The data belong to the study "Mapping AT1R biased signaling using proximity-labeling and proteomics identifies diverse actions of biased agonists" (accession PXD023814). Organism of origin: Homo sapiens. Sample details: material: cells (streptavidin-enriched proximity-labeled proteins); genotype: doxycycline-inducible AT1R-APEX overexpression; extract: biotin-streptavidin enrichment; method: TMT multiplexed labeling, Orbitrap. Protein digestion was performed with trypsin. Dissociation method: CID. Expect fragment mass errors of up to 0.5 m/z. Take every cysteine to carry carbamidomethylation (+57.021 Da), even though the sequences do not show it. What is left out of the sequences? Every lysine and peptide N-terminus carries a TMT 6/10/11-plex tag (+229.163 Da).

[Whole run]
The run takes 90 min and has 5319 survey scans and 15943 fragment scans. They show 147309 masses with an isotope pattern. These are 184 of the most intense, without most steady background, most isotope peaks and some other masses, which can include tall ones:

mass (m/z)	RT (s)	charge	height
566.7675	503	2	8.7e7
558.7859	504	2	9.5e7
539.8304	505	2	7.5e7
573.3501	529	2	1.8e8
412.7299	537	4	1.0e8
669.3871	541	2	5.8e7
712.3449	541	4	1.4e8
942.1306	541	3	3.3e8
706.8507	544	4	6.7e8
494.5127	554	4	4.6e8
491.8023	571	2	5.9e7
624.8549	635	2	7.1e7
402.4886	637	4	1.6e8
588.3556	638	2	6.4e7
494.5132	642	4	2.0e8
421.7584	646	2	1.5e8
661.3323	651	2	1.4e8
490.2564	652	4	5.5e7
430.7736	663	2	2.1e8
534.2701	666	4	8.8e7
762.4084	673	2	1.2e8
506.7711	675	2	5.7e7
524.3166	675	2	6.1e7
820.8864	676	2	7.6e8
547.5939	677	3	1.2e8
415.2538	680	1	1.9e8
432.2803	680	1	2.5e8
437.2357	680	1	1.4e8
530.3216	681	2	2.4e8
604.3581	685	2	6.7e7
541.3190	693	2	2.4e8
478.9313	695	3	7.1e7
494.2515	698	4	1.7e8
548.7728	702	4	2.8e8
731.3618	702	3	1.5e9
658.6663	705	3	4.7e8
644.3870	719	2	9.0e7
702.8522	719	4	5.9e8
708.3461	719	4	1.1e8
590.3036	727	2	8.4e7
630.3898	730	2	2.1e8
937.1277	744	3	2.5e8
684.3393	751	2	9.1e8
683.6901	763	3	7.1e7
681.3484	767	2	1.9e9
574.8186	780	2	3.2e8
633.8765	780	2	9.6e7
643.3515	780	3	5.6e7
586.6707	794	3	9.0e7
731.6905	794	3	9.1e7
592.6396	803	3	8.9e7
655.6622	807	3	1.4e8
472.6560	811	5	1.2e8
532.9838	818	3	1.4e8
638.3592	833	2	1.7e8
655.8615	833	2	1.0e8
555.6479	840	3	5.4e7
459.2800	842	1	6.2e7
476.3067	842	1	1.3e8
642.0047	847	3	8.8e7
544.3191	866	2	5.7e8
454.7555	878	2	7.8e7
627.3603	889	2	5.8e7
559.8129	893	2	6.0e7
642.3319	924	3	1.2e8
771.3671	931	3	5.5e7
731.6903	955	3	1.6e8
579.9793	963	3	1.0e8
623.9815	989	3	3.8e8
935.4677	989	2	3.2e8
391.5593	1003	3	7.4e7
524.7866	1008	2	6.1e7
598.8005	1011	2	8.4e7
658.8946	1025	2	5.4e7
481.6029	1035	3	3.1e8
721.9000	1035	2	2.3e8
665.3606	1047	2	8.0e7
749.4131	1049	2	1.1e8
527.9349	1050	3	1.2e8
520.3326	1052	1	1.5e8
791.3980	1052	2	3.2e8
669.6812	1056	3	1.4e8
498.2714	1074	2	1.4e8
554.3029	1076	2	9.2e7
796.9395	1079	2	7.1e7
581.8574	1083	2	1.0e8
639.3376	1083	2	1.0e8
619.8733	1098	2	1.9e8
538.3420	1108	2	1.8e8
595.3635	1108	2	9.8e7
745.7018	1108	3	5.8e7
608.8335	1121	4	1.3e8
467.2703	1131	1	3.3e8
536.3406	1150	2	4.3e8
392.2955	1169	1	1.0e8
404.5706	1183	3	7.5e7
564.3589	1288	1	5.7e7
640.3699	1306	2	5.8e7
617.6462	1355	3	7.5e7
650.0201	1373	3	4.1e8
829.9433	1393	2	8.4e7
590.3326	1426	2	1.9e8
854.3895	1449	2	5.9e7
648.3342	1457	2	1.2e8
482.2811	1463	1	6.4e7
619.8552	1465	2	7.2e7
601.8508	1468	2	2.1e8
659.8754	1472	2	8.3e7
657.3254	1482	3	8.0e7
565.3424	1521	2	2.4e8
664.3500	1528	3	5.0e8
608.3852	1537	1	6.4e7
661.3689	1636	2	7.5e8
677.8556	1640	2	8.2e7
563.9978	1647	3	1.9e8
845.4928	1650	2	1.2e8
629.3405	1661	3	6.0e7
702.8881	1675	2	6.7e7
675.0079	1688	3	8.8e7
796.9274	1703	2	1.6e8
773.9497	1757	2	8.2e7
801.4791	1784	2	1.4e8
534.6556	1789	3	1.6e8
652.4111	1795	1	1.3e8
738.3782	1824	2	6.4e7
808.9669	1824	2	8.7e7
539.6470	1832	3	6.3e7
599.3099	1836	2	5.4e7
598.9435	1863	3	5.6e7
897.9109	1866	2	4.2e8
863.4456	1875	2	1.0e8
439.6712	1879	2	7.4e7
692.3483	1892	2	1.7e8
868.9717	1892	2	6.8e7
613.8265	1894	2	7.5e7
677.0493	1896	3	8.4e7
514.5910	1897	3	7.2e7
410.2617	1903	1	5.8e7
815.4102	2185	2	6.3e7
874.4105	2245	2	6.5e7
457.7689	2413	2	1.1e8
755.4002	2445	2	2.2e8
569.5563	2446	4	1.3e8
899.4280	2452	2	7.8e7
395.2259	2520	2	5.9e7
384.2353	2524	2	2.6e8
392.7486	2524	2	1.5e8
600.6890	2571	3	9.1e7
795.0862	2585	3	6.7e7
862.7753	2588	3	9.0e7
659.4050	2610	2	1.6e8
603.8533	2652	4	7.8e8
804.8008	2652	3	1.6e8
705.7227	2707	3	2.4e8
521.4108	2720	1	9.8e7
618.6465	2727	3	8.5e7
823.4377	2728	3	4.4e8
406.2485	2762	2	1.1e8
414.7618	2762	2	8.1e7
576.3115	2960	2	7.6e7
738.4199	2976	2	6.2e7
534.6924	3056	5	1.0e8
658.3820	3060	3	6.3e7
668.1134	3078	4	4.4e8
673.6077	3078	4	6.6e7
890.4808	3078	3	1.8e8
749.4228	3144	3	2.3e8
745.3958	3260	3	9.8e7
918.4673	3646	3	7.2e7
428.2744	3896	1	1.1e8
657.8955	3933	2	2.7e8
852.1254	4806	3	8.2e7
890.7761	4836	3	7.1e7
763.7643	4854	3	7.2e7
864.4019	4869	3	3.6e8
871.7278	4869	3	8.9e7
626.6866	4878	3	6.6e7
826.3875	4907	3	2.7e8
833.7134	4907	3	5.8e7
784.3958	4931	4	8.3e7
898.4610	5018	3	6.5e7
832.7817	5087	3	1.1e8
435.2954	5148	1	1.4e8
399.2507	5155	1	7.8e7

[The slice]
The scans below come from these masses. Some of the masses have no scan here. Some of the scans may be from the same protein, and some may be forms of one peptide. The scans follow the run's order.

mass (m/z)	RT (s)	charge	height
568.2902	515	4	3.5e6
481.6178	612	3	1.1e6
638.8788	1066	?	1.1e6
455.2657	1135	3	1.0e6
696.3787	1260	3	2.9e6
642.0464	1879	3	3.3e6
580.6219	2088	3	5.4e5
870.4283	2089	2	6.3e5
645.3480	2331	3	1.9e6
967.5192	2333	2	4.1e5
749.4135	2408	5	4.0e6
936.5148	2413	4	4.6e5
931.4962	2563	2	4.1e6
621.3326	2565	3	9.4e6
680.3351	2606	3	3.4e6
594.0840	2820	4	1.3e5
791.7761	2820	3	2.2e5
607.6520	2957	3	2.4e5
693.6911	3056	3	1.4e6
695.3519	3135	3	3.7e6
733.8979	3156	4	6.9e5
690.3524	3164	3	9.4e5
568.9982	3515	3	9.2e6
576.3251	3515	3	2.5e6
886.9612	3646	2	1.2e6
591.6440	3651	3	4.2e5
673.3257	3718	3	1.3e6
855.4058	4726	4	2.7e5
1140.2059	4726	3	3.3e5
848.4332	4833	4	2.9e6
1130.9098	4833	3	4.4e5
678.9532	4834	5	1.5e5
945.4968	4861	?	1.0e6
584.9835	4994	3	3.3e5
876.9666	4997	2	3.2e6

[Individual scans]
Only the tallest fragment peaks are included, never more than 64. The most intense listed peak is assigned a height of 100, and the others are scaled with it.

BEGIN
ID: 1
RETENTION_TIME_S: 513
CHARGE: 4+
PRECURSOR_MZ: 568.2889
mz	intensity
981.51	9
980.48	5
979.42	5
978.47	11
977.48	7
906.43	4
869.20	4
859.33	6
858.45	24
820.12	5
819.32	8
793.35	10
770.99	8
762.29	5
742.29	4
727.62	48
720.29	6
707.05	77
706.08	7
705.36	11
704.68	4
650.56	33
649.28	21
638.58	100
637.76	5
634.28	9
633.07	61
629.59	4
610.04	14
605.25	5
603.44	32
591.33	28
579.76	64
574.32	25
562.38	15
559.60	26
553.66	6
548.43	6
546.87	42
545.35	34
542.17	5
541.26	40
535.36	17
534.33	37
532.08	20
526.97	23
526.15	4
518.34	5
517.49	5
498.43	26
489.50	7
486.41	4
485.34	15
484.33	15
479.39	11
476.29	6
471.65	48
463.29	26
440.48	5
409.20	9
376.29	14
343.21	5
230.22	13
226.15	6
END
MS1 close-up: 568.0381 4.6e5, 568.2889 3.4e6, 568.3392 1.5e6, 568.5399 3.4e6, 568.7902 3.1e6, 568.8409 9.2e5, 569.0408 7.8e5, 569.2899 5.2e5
Interpreted peaks: {"727.62": "y12 2+", "541.26": "b3-H2O", "534.33": "y3", "463.29": "y2", "649.28": "y10 2+", "535.36": "y3 isotope", "376.29": "y1", "819.32": "y6", "762.29": "y5", "542.17": "b3-H2O isotope"}
Sequence: ETVEEGVEHDPGMPASK
Certainty: moderate, 75%
Protein: Histone-lysine N-methyltransferase, H3 lysine-36 specific (NSD1, Q96L73), if the peptide is right

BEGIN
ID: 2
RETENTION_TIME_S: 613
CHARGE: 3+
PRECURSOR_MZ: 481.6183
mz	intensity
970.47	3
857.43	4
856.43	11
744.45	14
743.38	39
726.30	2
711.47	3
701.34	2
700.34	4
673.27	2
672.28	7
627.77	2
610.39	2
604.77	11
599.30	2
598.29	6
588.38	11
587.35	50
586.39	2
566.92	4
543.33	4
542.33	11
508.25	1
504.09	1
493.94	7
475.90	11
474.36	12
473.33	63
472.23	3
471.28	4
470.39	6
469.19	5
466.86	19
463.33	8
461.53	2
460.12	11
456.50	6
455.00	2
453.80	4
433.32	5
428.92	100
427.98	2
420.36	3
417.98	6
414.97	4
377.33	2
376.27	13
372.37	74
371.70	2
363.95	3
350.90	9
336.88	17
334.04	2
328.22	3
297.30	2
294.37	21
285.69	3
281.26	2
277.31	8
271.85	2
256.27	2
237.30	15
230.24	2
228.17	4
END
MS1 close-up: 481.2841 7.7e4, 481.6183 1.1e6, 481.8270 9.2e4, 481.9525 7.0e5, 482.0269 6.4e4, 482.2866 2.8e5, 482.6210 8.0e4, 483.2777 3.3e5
Interpreted peaks: {"428.92": "y5 2+ or b5 2+", "372.37": "y4 2+", "473.33": "y2", "587.35": "y3 or b3", "743.38": "y4", "294.37": "y3 2+ or b3 2+", "237.30": "y2 2+ or b2 2+", "744.45": "y4 isotope", "376.27": "y1", "474.36": "y2 isotope", "475.90": "precursor-H2O 3+", "856.43": "b5 or y5", "350.90": "b4 2+", "700.34": "b4", "377.33": "y1 isotope", "701.34": "b4 isotope"}
Sequence: DQNLRNPK
Certainty: weak, 50%
Protein: Transcription factor HES-7 (HES7, Q9BYE0), if the peptide is right

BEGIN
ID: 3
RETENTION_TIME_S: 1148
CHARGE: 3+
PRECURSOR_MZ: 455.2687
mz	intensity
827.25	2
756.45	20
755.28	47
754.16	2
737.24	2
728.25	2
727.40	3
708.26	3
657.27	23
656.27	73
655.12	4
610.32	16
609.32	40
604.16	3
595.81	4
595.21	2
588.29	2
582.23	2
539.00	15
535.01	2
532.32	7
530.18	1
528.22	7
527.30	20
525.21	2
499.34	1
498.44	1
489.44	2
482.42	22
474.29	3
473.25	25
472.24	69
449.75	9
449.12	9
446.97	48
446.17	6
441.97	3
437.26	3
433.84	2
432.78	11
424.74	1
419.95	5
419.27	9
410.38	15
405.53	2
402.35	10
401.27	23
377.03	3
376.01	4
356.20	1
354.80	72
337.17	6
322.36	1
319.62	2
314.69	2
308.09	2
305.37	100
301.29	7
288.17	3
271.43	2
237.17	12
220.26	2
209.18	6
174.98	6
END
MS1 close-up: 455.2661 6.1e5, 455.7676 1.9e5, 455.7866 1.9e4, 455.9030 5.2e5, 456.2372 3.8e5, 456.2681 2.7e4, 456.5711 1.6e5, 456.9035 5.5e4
Interpreted peaks: {"305.37": "y5 2+", "656.27": "b4", "354.80": "y6 2+", "472.24": "y4", "446.97": "b6 2+", "755.28": "b5", "609.32": "y5", "473.25": "y4 isotope", "657.27": "b4 isotope", "401.27": "y3", "482.42": "b7 2+", "756.45": "b5 isotope", "527.30": "b3", "610.32": "y5 isotope", "410.38": "y7-H2O 2+", "539.00": "b8 2+", "419.27": "y7 2+", "449.12": "precursor-H2O 3+", "301.29": "b1", "532.32": "y9 2+", "528.22": "b3 isotope", "174.98": "y1", "288.17": "y2"}
Sequence: APEEVHALLR
Certainty: very strong, 99%
Protein: Protein C-mannosyl-transferase DPY19L3 (DPY19L3, Q6ZPD9)

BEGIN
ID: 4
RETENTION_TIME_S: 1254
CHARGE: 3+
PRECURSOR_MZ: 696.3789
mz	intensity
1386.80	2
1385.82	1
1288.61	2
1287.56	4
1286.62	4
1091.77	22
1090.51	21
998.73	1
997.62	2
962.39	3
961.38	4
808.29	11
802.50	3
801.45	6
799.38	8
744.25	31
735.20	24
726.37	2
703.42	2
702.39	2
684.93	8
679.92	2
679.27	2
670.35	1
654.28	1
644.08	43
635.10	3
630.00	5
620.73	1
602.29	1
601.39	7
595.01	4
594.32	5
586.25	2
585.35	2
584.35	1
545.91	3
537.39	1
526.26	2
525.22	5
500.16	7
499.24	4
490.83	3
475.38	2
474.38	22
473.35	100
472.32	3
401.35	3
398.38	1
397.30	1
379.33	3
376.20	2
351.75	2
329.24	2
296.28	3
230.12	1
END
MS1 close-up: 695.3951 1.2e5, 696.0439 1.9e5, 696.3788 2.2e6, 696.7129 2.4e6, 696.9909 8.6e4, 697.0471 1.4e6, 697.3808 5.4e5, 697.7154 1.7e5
Interpreted peaks: {"473.35": "y2", "644.08": "y9 2+ or b9 2+", "744.25": "b11 2+", "735.20": "b11-H2O 2+", "474.38": "y2 isotope", "1090.51": "b7", "808.29": "y12 2+ or b12 2+", "601.39": "y3", "594.32": "b8 2+", "499.24": "y7 2+", "961.38": "b6", "545.91": "b7 2+", "472.32": "b2", "962.39": "b6 isotope", "702.39": "y4", "586.25": "b3", "376.20": "y1", "997.62": "y7", "602.29": "y3 isotope", "998.73": "y7 isotope"}
Sequence: ELNNTCEPVVTQPK
Certainty: strong, 90%
Protein: Heat shock protein 105 kDa (HSPH1, Q92598)

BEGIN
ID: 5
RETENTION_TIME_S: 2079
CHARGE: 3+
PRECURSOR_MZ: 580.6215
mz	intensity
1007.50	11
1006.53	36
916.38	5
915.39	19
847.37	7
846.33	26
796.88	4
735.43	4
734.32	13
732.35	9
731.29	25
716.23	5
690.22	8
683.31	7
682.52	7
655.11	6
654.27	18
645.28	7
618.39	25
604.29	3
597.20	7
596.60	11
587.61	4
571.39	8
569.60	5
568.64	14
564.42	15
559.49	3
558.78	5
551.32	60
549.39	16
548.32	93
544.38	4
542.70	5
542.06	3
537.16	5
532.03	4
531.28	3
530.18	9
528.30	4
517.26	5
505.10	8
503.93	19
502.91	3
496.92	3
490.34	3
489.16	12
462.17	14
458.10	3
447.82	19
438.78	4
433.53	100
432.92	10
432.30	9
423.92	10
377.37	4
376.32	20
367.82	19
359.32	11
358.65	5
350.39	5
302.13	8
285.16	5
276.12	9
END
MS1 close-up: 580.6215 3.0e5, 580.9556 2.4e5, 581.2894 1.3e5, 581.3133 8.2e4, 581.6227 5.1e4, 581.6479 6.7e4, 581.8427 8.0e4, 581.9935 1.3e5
Interpreted peaks: {"433.53": "y2", "548.32": "y3", "1006.53": "b6", "846.33": "b5", "731.29": "b4", "618.39": "b3", "376.32": "y1", "367.82": "y4 2+", "503.93": "b6 2+", "447.82": "y5 2+", "654.27": "b8 2+", "549.39": "y3 isotope", "734.32": "y4", "489.16": "b2", "596.60": "b7 2+", "1007.50": "b6 isotope", "423.92": "b5 2+", "732.35": "b4 isotope", "530.18": "y3-H2O", "847.37": "b5 isotope", "735.43": "y4 isotope", "377.37": "y1 isotope", "490.34": "b2 isotope"}
Sequence: CVELDCWDGK
Certainty: very strong, 99%
Protein: 1-phosphatidylinositol 4,5-bisphosphate phosphodiesterase beta-4 (PLCB4, Q15147)

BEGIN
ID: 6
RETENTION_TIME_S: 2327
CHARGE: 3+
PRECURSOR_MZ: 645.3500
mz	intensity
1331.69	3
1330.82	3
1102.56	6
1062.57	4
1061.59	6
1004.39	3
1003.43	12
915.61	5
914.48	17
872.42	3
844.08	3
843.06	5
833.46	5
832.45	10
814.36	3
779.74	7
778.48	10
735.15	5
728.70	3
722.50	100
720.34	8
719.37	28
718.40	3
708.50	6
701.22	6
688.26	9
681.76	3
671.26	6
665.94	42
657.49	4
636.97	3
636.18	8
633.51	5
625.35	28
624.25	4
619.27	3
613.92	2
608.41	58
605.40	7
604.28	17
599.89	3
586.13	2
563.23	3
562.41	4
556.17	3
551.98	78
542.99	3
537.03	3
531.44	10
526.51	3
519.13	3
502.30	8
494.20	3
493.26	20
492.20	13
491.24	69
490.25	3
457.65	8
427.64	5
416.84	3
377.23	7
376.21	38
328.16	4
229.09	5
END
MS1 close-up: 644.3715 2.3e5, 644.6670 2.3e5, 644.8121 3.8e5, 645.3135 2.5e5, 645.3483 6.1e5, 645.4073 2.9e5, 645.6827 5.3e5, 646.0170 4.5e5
Interpreted peaks: {"722.50": "b11 2+", "551.98": "b8 2+", "491.24": "y2", "608.41": "b9 2+", "665.94": "b10 2+", "376.21": "y1", "719.37": "y4", "493.26": "b7-H2O 2+", "604.28": "y3", "914.48": "y6-NH3", "492.20": "y2 isotope", "1003.43": "b7", "832.45": "y5", "688.26": "b4", "502.30": "b7 2+", "720.34": "y4 isotope", "457.65": "y6-NH3 2+ or y6-H2O 2+", "605.40": "y3 isotope", "377.23": "y1 isotope", "1102.56": "b8", "671.26": "b4-NH3", "915.61": "y6-NH3 isotope", "833.46": "y5 isotope", "427.64": "b6-H2O 2+", "814.36": "y5-H2O", "1004.39": "b7 isotope", "872.42": "b6", "416.84": "y5 2+", "556.17": "b3-H2O"}
Sequence: EQSNPSMVLDIDK
Certainty: very strong, 99%
Protein: Rho-associated protein kinase 1 (ROCK1, Q13464)

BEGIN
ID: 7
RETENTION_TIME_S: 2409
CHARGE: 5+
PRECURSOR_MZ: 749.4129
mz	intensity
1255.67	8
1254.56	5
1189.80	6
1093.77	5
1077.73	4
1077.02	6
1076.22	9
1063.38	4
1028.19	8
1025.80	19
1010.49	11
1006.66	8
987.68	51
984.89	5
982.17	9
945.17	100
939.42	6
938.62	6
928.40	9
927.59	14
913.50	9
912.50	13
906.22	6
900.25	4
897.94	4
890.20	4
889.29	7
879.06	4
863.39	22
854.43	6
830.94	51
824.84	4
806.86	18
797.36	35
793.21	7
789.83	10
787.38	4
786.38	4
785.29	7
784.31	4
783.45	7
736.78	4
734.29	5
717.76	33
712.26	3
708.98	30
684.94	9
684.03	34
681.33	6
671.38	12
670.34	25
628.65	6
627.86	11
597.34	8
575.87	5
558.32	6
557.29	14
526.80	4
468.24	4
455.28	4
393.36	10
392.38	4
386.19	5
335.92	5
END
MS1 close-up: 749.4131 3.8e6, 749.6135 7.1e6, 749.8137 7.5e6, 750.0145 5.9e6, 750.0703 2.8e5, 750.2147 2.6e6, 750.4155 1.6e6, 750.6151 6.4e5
Interpreted peaks: {"987.68": "y22 3+", "830.94": "b16 3+", "797.36": "b10 2+", "684.03": "b8 2+", "717.76": "y17 3+", "670.34": "b4", "863.39": "y13 2+", "806.86": "y12 2+", "557.29": "b3", "927.59": "y14 2+", "912.50": "b6", "671.38": "b4 isotope", "1010.49": "y9-H2O or b14 2+", "627.86": "y11 2+", "393.36": "y7 2+", "1076.22": "y17 2+", "913.50": "b6 isotope", "597.34": "y5", "785.29": "y7", "783.45": "b5", "558.32": "b3 isotope", "1254.56": "y11", "468.24": "y4", "900.25": "y8", "784.31": "b5 isotope", "786.38": "y7 isotope"}
Sequence: QAQILEPKPEPSLEIKPEQDGMEHVGR
Certainty: very strong, 99%
Protein: Biotin--protein ligase (HLCS, P50747)

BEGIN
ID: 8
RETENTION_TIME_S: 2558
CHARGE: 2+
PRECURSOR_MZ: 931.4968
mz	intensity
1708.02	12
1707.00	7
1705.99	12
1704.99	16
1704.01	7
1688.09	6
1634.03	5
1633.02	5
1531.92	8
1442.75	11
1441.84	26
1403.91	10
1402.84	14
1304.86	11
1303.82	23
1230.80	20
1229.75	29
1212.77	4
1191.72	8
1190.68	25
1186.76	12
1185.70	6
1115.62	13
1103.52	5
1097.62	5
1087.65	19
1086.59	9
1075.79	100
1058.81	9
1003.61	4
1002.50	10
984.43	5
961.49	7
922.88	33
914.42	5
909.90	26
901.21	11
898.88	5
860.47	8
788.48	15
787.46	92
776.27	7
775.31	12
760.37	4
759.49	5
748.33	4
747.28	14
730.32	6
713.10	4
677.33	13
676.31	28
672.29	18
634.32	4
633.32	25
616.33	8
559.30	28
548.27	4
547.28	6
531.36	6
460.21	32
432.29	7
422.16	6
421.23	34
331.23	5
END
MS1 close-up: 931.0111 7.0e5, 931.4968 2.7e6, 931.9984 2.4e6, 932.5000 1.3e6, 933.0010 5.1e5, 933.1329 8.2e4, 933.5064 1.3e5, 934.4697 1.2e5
Interpreted peaks: {"1075.79": "y9", "787.46": "b5", "421.23": "y3", "922.88": "precursor-H2O 2+", "460.21": "b2", "1229.75": "b9", "559.30": "b3", "1441.84": "b11", "633.32": "y5", "1190.68": "y10", "1303.82": "y11", "1230.80": "b9 isotope", "1087.65": "a8", "672.29": "b4", "788.48": "b5 isotope", "1402.84": "y12", "747.28": "y6", "1115.62": "b8", "1442.75": "b11 isotope", "1304.86": "y11 isotope", "901.21": "b6", "1002.50": "b7", "1403.91": "y12 isotope", "616.33": "y5-NH3", "1191.72": "y10 isotope", "860.47": "y7", "1531.92": "y13", "961.49": "y8", "432.29": "a2", "422.16": "y3 isotope", "531.36": "a3", "730.32": "y6-NH3", "1688.09": "b13", "331.23": "b1", "759.49": "a5", "984.43": "b7-H2O", "1097.62": "b8-H2O", "634.32": "y5 isotope", "1003.61": "b7 isotope", "1212.77": "b9-NH3", "748.33": "y6 isotope"}
Sequence: TEVIDNTLNPDFVR
Certainty: very strong, 99%
Protein: Copine-8 (CPNE8, Q86YQ8) (or a close relative)

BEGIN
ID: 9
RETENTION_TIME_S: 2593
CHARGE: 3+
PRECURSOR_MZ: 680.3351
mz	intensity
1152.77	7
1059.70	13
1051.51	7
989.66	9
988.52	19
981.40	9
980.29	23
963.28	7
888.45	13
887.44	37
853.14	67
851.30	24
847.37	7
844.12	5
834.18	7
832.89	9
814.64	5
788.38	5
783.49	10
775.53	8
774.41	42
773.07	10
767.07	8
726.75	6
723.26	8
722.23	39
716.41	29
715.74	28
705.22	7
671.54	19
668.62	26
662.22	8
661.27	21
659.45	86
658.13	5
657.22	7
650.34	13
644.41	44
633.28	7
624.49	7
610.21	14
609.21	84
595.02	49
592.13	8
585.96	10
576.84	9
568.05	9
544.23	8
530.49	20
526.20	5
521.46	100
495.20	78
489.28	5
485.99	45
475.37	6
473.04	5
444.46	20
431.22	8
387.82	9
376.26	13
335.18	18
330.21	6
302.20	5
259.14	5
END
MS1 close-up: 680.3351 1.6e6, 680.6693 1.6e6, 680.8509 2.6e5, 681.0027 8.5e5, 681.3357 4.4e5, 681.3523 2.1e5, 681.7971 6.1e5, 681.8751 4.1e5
Interpreted peaks: {"521.46": "b8-H2O 2+", "659.45": "b10 2+", "609.21": "y4", "495.20": "y3", "853.14": "b13 2+", "595.02": "b9 2+", "485.99": "b7-H2O 2+", "774.41": "b5", "722.23": "y5", "887.44": "b6", "715.74": "b11 2+", "851.30": "y6", "980.29": "y7", "661.27": "b4", "444.46": "b6 2+", "530.49": "b8 2+", "988.52": "b7", "335.18": "y2", "610.21": "y4 isotope", "888.45": "b6 isotope", "650.34": "b10-H2O 2+", "1059.70": "b8", "773.07": "b12 2+", "585.96": "b9-H2O 2+", "576.84": "y9 2+", "981.40": "y7 isotope", "387.82": "b5 2+", "989.66": "b7 isotope", "723.26": "y5 isotope", "775.53": "b5 isotope", "662.22": "b4 isotope", "592.13": "y4-NH3", "834.18": "y6-NH3", "963.28": "y7-NH3", "1051.51": "y8", "705.22": "y5-NH3", "526.20": "y8 2+"}
Sequence: CGTIILTAEELNCCR
Certainty: very strong, 99%
Protein: Copine-8 (CPNE8, Q86YQ8)

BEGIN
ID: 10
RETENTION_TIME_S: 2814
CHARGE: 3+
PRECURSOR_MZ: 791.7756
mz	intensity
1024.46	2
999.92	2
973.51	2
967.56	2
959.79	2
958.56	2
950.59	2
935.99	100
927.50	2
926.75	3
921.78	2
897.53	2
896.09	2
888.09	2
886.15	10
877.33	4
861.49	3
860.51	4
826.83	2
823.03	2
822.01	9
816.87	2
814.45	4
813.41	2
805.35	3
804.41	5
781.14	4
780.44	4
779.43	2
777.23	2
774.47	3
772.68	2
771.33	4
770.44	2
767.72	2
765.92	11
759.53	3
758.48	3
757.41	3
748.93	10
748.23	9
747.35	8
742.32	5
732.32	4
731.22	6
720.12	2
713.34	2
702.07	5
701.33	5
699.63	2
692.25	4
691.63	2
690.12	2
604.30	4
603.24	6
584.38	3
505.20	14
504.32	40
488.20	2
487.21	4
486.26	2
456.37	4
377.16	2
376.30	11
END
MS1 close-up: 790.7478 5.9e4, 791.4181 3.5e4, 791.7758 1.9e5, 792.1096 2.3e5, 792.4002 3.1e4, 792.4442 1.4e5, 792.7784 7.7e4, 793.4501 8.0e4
Interpreted peaks: {"935.99": "b15 2+", "504.32": "y2", "505.20": "y2 isotope", "376.30": "y1", "886.15": "b14 2+", "748.23": "b12-H2O 2+", "822.01": "b13 2+", "747.35": "b4", "603.24": "y3", "804.41": "b5", "860.51": "y5", "456.37": "b2", "805.35": "b5 isotope", "584.38": "b3", "958.56": "b7", "973.51": "y6", "377.16": "y1 isotope"}
Sequence: IIQYGPGPDETLEQVQK
Certainty: very strong, 99%
Protein: Actin remodeling regulator NHS (NHS, Q6T4R5)

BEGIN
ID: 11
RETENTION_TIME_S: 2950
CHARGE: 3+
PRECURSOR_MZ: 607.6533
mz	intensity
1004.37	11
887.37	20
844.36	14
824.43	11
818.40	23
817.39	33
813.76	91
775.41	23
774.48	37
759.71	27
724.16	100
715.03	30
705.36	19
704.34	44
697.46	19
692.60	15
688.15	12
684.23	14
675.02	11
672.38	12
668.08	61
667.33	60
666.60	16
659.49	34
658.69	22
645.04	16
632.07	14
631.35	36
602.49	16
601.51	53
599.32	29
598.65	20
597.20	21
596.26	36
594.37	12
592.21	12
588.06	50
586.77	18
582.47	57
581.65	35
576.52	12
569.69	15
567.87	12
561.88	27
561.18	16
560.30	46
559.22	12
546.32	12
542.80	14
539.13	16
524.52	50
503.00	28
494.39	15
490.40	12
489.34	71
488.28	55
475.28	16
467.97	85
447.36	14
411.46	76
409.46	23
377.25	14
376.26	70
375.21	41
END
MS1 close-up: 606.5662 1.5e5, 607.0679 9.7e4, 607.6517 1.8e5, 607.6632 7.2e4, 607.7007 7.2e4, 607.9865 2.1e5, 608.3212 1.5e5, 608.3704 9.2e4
Interpreted peaks: {"724.16": "b10 2+", "489.34": "b6 2+", "667.33": "b9 2+", "488.28": "y4", "601.51": "y5", "704.34": "b4", "375.21": "y3", "817.39": "b5", "715.03": "b10-H2O 2+", "503.00": "y8 2+", "705.36": "b4 isotope", "602.49": "y5 isotope", "666.60": "y11 2+", "844.36": "y7", "559.22": "y9 2+", "546.32": "b7 2+"}
Sequence: PYDVLCNEIIAER
Certainty: strong, 85%
Protein: SH2 domain-containing protein 4A (SH2D4A, Q9H788)

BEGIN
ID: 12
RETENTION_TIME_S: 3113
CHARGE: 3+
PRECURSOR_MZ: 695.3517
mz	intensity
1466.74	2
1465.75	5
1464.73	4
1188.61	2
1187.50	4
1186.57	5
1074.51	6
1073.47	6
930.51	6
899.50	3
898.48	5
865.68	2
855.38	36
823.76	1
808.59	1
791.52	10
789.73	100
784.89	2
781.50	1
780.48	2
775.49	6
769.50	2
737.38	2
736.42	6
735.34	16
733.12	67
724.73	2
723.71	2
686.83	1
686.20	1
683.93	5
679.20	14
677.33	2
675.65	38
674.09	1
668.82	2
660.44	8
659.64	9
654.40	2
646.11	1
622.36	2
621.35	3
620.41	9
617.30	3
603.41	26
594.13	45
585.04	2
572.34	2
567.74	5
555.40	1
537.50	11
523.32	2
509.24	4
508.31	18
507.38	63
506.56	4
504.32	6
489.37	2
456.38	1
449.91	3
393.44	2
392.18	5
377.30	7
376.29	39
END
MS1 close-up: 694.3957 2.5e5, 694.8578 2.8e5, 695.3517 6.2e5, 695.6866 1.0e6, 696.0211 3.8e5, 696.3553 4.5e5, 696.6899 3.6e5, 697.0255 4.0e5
Interpreted peaks: {"789.73": "b11 2+", "733.12": "b10 2+", "507.38": "y2", "594.13": "b8 2+", "376.29": "y1", "675.65": "b9 2+", "855.38": "b12 2+", "603.41": "y3-NH3", "508.31": "y2 isotope", "735.34": "y4", "537.50": "b7 2+", "620.41": "y3", "377.30": "y1 isotope", "1073.47": "b7", "736.42": "y4 isotope", "1186.57": "b8", "898.48": "y5", "1465.75": "b10 isotope", "506.56": "y6 2+", "1464.73": "b10", "1187.50": "b8 isotope", "621.35": "y3 isotope", "899.50": "y5 isotope", "449.91": "y5 2+", "489.37": "y2-H2O", "677.33": "y9 2+", "572.34": "b3"}
Sequence: VENCPDELYDIMK
Certainty: very strong, 99%
Protein: Tyrosine-protein kinase Lyn (LYN, P07948)

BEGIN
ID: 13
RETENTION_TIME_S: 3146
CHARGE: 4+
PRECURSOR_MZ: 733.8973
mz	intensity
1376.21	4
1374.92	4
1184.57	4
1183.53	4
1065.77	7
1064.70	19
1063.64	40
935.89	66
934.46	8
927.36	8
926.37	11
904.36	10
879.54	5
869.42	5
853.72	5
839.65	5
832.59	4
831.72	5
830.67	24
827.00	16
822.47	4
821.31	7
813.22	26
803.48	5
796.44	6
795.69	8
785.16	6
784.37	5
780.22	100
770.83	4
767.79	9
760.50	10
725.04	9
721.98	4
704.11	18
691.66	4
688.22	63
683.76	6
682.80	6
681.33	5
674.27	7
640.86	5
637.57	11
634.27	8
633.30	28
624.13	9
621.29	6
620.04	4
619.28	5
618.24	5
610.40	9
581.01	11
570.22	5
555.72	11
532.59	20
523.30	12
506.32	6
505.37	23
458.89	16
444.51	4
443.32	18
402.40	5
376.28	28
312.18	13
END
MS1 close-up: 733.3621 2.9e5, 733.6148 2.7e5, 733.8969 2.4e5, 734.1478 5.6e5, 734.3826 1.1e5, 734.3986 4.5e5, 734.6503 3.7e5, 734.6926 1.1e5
Interpreted peaks: {"780.22": "y11 2+", "935.89": "y14 2+", "688.22": "b11 2+", "1063.64": "b8", "633.30": "y3", "376.28": "y1", "830.67": "y12 2+", "505.37": "y2", "1064.70": "b8 isotope", "443.32": "b2", "523.30": "b3-NH3", "581.01": "b9 2+", "637.57": "b10 2+ or b4", "634.27": "y3 isotope", "934.46": "b7", "785.16": "b13 2+", "506.32": "y2 isotope", "803.48": "b6-H2O", "444.51": "b2 isotope", "1374.92": "b11"}
Sequence: NVPPPSIEPLTPPPQYDEVQEK
Certainty: very strong, 99%
Protein: Transmembrane protein 51 (TMEM51, Q9NW97)

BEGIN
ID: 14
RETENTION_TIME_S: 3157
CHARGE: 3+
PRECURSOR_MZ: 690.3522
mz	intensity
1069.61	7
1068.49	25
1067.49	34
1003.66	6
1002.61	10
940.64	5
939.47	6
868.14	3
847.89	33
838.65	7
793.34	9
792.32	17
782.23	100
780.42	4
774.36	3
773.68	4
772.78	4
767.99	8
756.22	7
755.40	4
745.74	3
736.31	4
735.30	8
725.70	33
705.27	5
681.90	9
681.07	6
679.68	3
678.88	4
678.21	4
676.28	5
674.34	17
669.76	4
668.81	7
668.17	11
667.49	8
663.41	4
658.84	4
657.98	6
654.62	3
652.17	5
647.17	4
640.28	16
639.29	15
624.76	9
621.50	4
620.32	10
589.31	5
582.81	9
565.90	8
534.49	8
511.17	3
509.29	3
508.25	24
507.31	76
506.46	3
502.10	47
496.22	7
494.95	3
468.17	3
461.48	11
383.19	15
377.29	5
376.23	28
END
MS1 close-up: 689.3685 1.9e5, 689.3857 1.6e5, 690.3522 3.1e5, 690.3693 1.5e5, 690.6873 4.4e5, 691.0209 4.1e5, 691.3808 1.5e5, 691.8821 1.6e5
Interpreted peaks: {"782.23": "b12 2+", "507.31": "y2", "502.10": "y7 2+", "1067.49": "b7", "725.70": "b11 2+", "847.89": "b13 2+", "376.23": "y1", "1068.49": "b7 isotope", "508.25": "y2 isotope", "792.32": "b5", "674.34": "y10-NH3 2+ or y10-H2O 2+", "639.29": "b9 2+ or y9 2+", "668.17": "b10 2+", "620.32": "y3", "1002.61": "y7", "793.34": "b5 isotope", "582.81": "b8 2+", "565.90": "y8 2+", "735.30": "y4", "1003.66": "y7 isotope", "939.47": "b6", "705.27": "b4", "377.29": "y1 isotope", "940.64": "b6 isotope", "621.50": "y3 isotope", "736.31": "y4 isotope"}
Sequence: ACDESFQPLGDIMK
Certainty: very strong, 99%
Protein: GRB10-interacting GYF protein 2 (GIGYF2, Q6Y7W6)

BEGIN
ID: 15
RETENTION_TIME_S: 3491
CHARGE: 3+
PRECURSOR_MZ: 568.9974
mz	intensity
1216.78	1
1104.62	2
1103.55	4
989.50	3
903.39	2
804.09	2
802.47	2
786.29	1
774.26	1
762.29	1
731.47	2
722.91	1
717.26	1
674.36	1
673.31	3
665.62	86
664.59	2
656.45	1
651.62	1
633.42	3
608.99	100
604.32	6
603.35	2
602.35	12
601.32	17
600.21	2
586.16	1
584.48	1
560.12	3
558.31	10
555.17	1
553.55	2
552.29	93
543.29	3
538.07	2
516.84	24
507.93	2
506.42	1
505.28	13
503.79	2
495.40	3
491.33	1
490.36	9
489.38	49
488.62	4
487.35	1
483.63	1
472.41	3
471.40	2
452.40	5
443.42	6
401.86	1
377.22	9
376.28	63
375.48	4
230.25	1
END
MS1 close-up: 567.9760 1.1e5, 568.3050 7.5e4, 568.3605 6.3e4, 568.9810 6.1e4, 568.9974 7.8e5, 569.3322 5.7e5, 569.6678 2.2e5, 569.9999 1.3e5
Interpreted peaks: {"608.99": "y9 2+ or b10 2+", "552.29": "y8 2+ or b9 2+", "665.62": "b11 2+", "376.28": "y1", "489.38": "y2", "516.84": "b8 2+", "490.36": "y2 isotope", "377.22": "y1 isotope", "443.42": "b7-H2O 2+", "452.40": "b7 2+", "673.31": "y4", "472.41": "y2-NH3", "507.93": "b8-H2O 2+", "674.36": "y4 isotope"}
Sequence: GDSLDSVEALIK
Certainty: weak, 50%
Could also be: GDSLDSVEALLK (weak, 50%)
Mass alone cannot separate the I and L versions.
Protein: Spectrin alpha chain, non-erythrocytic 1 (SPTAN1, Q13813)

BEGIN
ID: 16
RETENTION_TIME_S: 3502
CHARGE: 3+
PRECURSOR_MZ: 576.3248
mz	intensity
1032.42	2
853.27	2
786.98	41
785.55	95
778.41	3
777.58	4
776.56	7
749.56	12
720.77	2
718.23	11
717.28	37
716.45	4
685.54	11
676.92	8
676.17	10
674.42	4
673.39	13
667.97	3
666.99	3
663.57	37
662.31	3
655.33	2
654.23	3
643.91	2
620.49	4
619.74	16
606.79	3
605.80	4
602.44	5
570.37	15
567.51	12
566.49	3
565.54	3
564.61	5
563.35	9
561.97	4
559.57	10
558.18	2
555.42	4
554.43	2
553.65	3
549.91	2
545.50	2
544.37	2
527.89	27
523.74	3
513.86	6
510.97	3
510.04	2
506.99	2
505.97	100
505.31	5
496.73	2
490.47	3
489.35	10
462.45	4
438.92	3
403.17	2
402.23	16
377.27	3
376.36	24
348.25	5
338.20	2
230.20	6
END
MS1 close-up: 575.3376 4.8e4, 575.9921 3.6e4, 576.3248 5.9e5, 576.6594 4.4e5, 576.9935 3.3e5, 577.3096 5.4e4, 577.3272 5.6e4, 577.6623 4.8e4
Interpreted peaks: no assignments
Sequence: no reliable match

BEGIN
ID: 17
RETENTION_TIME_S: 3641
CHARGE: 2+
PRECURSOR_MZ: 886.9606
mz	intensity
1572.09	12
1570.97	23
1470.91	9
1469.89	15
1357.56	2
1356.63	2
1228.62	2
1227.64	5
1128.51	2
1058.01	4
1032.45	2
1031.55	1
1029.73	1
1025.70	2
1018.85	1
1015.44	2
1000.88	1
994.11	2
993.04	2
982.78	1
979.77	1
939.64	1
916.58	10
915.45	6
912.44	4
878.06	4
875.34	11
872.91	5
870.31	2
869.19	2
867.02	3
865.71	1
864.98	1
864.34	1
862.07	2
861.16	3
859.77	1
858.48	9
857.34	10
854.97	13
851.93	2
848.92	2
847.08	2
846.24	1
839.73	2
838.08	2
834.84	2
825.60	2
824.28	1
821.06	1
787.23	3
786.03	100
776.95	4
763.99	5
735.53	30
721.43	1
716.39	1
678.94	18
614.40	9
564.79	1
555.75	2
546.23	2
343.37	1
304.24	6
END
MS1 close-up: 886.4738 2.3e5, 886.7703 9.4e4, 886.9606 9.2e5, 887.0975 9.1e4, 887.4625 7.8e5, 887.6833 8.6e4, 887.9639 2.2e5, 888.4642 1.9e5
Interpreted peaks: {"1570.97": "b12", "1469.89": "b11", "1572.09": "b12 isotope", "1470.91": "b11 isotope", "304.24": "y3", "1227.64": "b9", "878.06": "precursor-H2O 2+", "912.44": "b6", "1228.62": "b9 isotope", "1128.51": "b8", "1356.63": "b10", "1357.56": "b10 isotope"}
Sequence: FVSSYVSEVEITPS
Certainty: strong, 90%
Protein: Biotin--protein ligase (HLCS, P50747)

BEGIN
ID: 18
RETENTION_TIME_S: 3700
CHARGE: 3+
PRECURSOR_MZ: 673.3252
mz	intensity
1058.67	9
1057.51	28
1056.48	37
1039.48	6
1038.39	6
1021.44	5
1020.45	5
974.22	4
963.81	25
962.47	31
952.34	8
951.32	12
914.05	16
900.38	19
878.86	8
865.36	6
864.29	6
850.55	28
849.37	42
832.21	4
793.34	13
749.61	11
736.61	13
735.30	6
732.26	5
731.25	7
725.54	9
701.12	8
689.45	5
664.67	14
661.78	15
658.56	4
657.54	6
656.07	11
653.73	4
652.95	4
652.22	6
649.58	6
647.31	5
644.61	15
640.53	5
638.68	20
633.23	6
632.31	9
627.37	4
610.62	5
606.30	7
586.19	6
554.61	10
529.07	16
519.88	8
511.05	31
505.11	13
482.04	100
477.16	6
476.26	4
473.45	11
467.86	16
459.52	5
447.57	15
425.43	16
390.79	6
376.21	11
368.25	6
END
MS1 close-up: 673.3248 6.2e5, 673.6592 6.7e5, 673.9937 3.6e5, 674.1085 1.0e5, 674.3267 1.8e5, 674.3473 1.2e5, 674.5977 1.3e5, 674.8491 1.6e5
Interpreted peaks: {"482.04": "b7 2+", "849.37": "b6", "1056.48": "y9", "962.47": "b7", "1057.51": "y9 isotope", "850.55": "b6 isotope", "644.61": "b10 2+", "606.30": "b4", "731.25": "y6", "735.30": "b5"}
Sequence: FASAENIPDLPYDYSS
Certainty: strong, 90%
Protein: Biotin--protein ligase (HLCS, P50747)

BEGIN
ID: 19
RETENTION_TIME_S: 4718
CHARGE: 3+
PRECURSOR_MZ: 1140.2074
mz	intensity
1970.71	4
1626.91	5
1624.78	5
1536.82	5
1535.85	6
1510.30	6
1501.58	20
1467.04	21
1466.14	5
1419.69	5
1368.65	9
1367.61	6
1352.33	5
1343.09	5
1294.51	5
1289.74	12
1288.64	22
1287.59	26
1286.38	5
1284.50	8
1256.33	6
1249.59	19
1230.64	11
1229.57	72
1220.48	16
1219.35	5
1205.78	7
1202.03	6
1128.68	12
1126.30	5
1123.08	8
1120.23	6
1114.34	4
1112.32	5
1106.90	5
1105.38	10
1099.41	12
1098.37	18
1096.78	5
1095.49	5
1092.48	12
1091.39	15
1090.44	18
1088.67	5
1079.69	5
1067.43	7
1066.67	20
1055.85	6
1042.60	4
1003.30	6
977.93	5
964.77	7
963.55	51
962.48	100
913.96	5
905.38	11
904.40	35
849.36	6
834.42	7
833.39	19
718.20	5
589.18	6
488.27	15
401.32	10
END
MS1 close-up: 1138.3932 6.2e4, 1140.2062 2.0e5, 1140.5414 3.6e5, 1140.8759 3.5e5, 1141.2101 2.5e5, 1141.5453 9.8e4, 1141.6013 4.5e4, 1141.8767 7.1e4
Interpreted peaks: {"962.48": "b7", "963.55": "b7 isotope", "904.40": "y8", "1287.59": "b10", "1288.64": "b10 isotope", "1066.67": "y19 2+", "833.39": "y7", "1249.59": "b21-H2O 2+ or b21-NH3 2+", "1090.44": "y10", "1220.48": "y22-NH3 2+ or y22-H2O 2+", "488.27": "y4", "1091.39": "y10 isotope", "905.38": "y8 isotope", "401.32": "y3", "1123.08": "y20 2+", "834.42": "y7 isotope", "589.18": "y5", "1367.61": "b11-NH3", "849.36": "b6", "1419.69": "y13", "718.20": "y6", "1466.14": "b25 2+", "1042.60": "b8-NH3"}
Sequence: FASAENIPDLPYDYSSSLESVADETSPER
Certainty: very strong, 99%
Protein: Biotin--protein ligase (HLCS, P50747)

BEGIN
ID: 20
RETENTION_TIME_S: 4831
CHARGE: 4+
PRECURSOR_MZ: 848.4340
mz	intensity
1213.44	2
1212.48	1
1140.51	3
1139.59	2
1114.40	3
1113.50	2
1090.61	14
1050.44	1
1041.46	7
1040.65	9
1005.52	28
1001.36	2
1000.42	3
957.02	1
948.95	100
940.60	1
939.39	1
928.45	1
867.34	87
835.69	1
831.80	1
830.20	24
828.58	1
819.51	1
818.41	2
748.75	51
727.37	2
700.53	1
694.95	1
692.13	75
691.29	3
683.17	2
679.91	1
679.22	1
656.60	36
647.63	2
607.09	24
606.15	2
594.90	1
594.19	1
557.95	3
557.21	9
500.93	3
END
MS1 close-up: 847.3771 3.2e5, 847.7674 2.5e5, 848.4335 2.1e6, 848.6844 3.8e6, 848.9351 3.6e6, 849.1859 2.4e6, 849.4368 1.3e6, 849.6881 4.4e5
Interpreted peaks: {"948.95": "y14 2+", "867.34": "y13 2+ or b6-H2O", "692.13": "b11 2+", "748.75": "b12 2+", "656.60": "b10 2+", "607.09": "b9 2+", "830.20": "b13 2+", "1040.65": "y16 2+", "557.21": "b8 2+", "1000.42": "b7", "500.93": "b7 2+", "1113.50": "b8", "1001.36": "b7 isotope"}
Sequence: DPEEQGDIVVALYPYDGIHPDDLSFK
Certainty: very strong, 99%
Protein: Tyrosine-protein kinase Lyn (LYN, P07948)

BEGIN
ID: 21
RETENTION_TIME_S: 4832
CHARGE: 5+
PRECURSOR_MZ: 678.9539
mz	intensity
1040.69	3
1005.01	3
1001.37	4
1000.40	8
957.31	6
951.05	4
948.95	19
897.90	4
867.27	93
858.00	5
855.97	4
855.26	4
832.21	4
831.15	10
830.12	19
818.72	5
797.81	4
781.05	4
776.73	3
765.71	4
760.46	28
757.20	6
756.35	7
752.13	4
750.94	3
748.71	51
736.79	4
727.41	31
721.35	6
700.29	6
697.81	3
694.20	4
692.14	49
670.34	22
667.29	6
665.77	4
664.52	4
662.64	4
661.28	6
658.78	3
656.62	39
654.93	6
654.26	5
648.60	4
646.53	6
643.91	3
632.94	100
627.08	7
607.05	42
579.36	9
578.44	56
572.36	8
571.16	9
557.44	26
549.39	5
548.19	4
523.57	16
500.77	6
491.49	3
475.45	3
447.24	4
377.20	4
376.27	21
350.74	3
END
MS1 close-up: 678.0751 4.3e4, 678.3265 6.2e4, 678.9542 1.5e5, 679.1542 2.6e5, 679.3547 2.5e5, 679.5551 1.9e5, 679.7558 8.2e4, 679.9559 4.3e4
Same neutral mass as scan 20, at another charge and at about the same time. Recurring here: that scan's b7, b8 2+, b9 2+, b13 2+, y14 2+ and y16 2+.
Interpreted peaks: {"632.94": "y14 3+", "867.27": "y13 2+", "578.44": "y13 3+", "607.05": "b9 2+", "727.41": "y17 3+", "760.46": "y18 3+", "557.44": "b8 2+", "670.34": "y15 3+ or y10-H2O 2+", "376.27": "y1", "830.12": "b13 2+", "948.95": "y14 2+", "523.57": "y2", "571.16": "b3", "1000.40": "b7", "700.29": "b4", "377.20": "y1 isotope", "1001.37": "b7 isotope", "1005.01": "y15 2+", "1040.69": "y16 2+"}
Sequence: DPEEQGDIVVALYPYDGIHPDDLSFK
Certainty: strong, 90%
Protein: Tyrosine-protein kinase Lyn (LYN, P07948)

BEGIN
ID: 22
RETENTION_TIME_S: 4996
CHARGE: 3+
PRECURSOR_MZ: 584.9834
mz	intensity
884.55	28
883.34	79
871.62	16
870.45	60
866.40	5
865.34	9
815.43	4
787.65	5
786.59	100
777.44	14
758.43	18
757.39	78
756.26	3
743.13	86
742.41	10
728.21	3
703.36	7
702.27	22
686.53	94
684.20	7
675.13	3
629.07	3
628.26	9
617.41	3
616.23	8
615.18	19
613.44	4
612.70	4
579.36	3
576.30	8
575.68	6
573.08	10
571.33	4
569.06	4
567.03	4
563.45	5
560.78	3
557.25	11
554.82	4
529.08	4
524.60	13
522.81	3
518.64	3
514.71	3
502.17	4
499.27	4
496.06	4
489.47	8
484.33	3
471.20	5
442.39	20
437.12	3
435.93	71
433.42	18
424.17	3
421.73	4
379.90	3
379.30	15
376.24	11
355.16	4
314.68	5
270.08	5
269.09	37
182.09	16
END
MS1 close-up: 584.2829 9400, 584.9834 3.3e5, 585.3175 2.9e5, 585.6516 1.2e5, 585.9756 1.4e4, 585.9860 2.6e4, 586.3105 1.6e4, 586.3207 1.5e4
Interpreted peaks: {"786.59": "b12 2+", "686.53": "b10 2+", "743.13": "b11 2+", "883.34": "y7", "757.39": "b5", "435.93": "b6 2+", "870.45": "b6", "269.09": "y2", "758.43": "b5 isotope", "871.62": "b6 isotope", "182.09": "y1", "379.30": "b5 2+", "777.44": "b12-H2O 2+", "557.25": "b3", "628.26": "b4", "865.34": "y7-H2O", "866.40": "y7-H2O isotope", "629.07": "b4 isotope", "484.33": "b7 2+"}
Sequence: DVLAEIPEQFLSY
Certainty: strong, 90%
Protein: Copine-8 (CPNE8, Q86YQ8)

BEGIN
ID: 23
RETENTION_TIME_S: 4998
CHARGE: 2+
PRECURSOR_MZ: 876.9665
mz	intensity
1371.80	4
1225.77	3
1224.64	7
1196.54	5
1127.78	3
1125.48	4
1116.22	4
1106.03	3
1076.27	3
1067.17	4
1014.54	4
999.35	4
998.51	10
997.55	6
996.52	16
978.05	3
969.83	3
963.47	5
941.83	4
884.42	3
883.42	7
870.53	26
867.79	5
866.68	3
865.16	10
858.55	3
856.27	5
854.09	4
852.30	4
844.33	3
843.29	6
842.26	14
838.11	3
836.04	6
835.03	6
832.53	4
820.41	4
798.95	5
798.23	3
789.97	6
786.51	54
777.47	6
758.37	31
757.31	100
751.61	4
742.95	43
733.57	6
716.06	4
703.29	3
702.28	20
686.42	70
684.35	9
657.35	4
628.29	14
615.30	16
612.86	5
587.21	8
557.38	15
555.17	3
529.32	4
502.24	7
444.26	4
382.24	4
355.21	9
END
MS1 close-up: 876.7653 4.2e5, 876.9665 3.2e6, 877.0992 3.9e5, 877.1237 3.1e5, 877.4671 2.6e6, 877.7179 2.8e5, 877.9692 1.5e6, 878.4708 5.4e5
Same neutral mass as scan 22, in a different charge state and at about the same time. The peaks in common include scan 22's b3, b4, b5, b6 and y7.
Interpreted peaks: {"757.31": "b5", "786.51": "y6", "758.37": "b5 isotope", "870.53": "b6", "996.52": "y8", "557.38": "b3", "628.29": "b4", "883.42": "y7", "1224.64": "b9", "997.55": "y8 isotope", "1196.54": "y10", "657.35": "y5", "1125.48": "y9", "1371.80": "b10", "444.26": "b2", "382.24": "y3", "1225.77": "b9 isotope", "884.42": "y7 isotope"}
Sequence: DVLAEIPEQFLSY
Certainty: very strong, 99%
Protein: Copine-8 (CPNE8, Q86YQ8)

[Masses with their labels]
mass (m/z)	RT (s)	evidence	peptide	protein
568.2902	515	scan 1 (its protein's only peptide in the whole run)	ETVEEGVEHDPGMPASK (uncertain)	NSD1, if the peptide is right (rests on one peptide)
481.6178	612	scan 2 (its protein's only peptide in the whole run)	DQNLRNPK (uncertain)	HES7, if the peptide is right (rests on one peptide)
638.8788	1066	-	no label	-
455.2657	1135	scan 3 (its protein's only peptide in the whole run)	APEEVHALLR	DPY19L3 (rests on one peptide)
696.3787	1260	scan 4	ELNNTCEPVVTQPK	HSPH1
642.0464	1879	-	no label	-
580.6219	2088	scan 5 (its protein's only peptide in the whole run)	CVELDCWDGK	PLCB4 (rests on one peptide)
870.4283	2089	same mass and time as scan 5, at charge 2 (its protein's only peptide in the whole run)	CVELDCWDGK	PLCB4 (rests on one peptide)
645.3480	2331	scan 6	EQSNPSMVLDIDK	ROCK1
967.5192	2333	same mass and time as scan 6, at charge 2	EQSNPSMVLDIDK	ROCK1
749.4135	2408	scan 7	QAQILEPKPEPSLEIKPEQDGMEHVGR	HLCS
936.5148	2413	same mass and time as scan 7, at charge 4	QAQILEPKPEPSLEIKPEQDGMEHVGR	HLCS
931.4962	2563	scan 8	TEVIDNTLNPDFVR	CPNE8 (or a close relative)
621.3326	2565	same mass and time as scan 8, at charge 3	TEVIDNTLNPDFVR	CPNE8 (or a close relative)
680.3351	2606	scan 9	CGTIILTAEELNCCR	CPNE8
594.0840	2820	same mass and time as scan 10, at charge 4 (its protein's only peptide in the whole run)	IIQYGPGPDETLEQVQK	NHS (rests on one peptide)
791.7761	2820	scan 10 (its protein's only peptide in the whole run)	IIQYGPGPDETLEQVQK	NHS (rests on one peptide)
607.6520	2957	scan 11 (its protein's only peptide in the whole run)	PYDVLCNEIIAER	SH2D4A (rests on one peptide)
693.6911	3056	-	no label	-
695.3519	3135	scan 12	VENCPDELYDIMK	LYN
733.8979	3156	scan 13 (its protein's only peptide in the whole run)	NVPPPSIEPLTPPPQYDEVQEK	TMEM51 (rests on one peptide)
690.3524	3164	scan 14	ACDESFQPLGDIMK	GIGYF2
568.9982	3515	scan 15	GDSLDSVEALIK (I or L uncertain)	SPTAN1
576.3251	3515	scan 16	no label	-
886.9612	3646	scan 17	FVSSYVSEVEITPS	HLCS
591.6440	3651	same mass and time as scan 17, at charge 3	FVSSYVSEVEITPS	HLCS
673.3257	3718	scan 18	FASAENIPDLPYDYSS	HLCS
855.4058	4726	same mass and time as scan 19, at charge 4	FASAENIPDLPYDYSSSLESVADETSPER	HLCS
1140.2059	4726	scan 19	FASAENIPDLPYDYSSSLESVADETSPER	HLCS
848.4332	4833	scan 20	DPEEQGDIVVALYPYDGIHPDDLSFK	LYN
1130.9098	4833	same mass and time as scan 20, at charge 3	DPEEQGDIVVALYPYDGIHPDDLSFK	LYN
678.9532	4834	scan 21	DPEEQGDIVVALYPYDGIHPDDLSFK	LYN
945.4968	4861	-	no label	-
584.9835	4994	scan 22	DVLAEIPEQFLSY	CPNE8
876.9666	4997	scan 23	DVLAEIPEQFLSY	CPNE8

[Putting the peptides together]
- Scans 7, 17, 18 and 19: 4 peptides of Biotin--protein ligase (HLCS, P50747). These scans cover residues 37-63, 122-150 and 422-435 of its 726 residues.
- Scans 8, 9, 22 and 23: 3 peptides of Copine-8 (CPNE8, Q86YQ8). These scans cover residues 66-79, 143-157 and 526-538 of its 564 residues. 1 of the peptides could also come from a close relative.
- Scans 12, 20 and 21: 2 peptides of Tyrosine-protein kinase Lyn (LYN, P07948). These scans cover residues 60-85 and 465-477 of its 512 residues.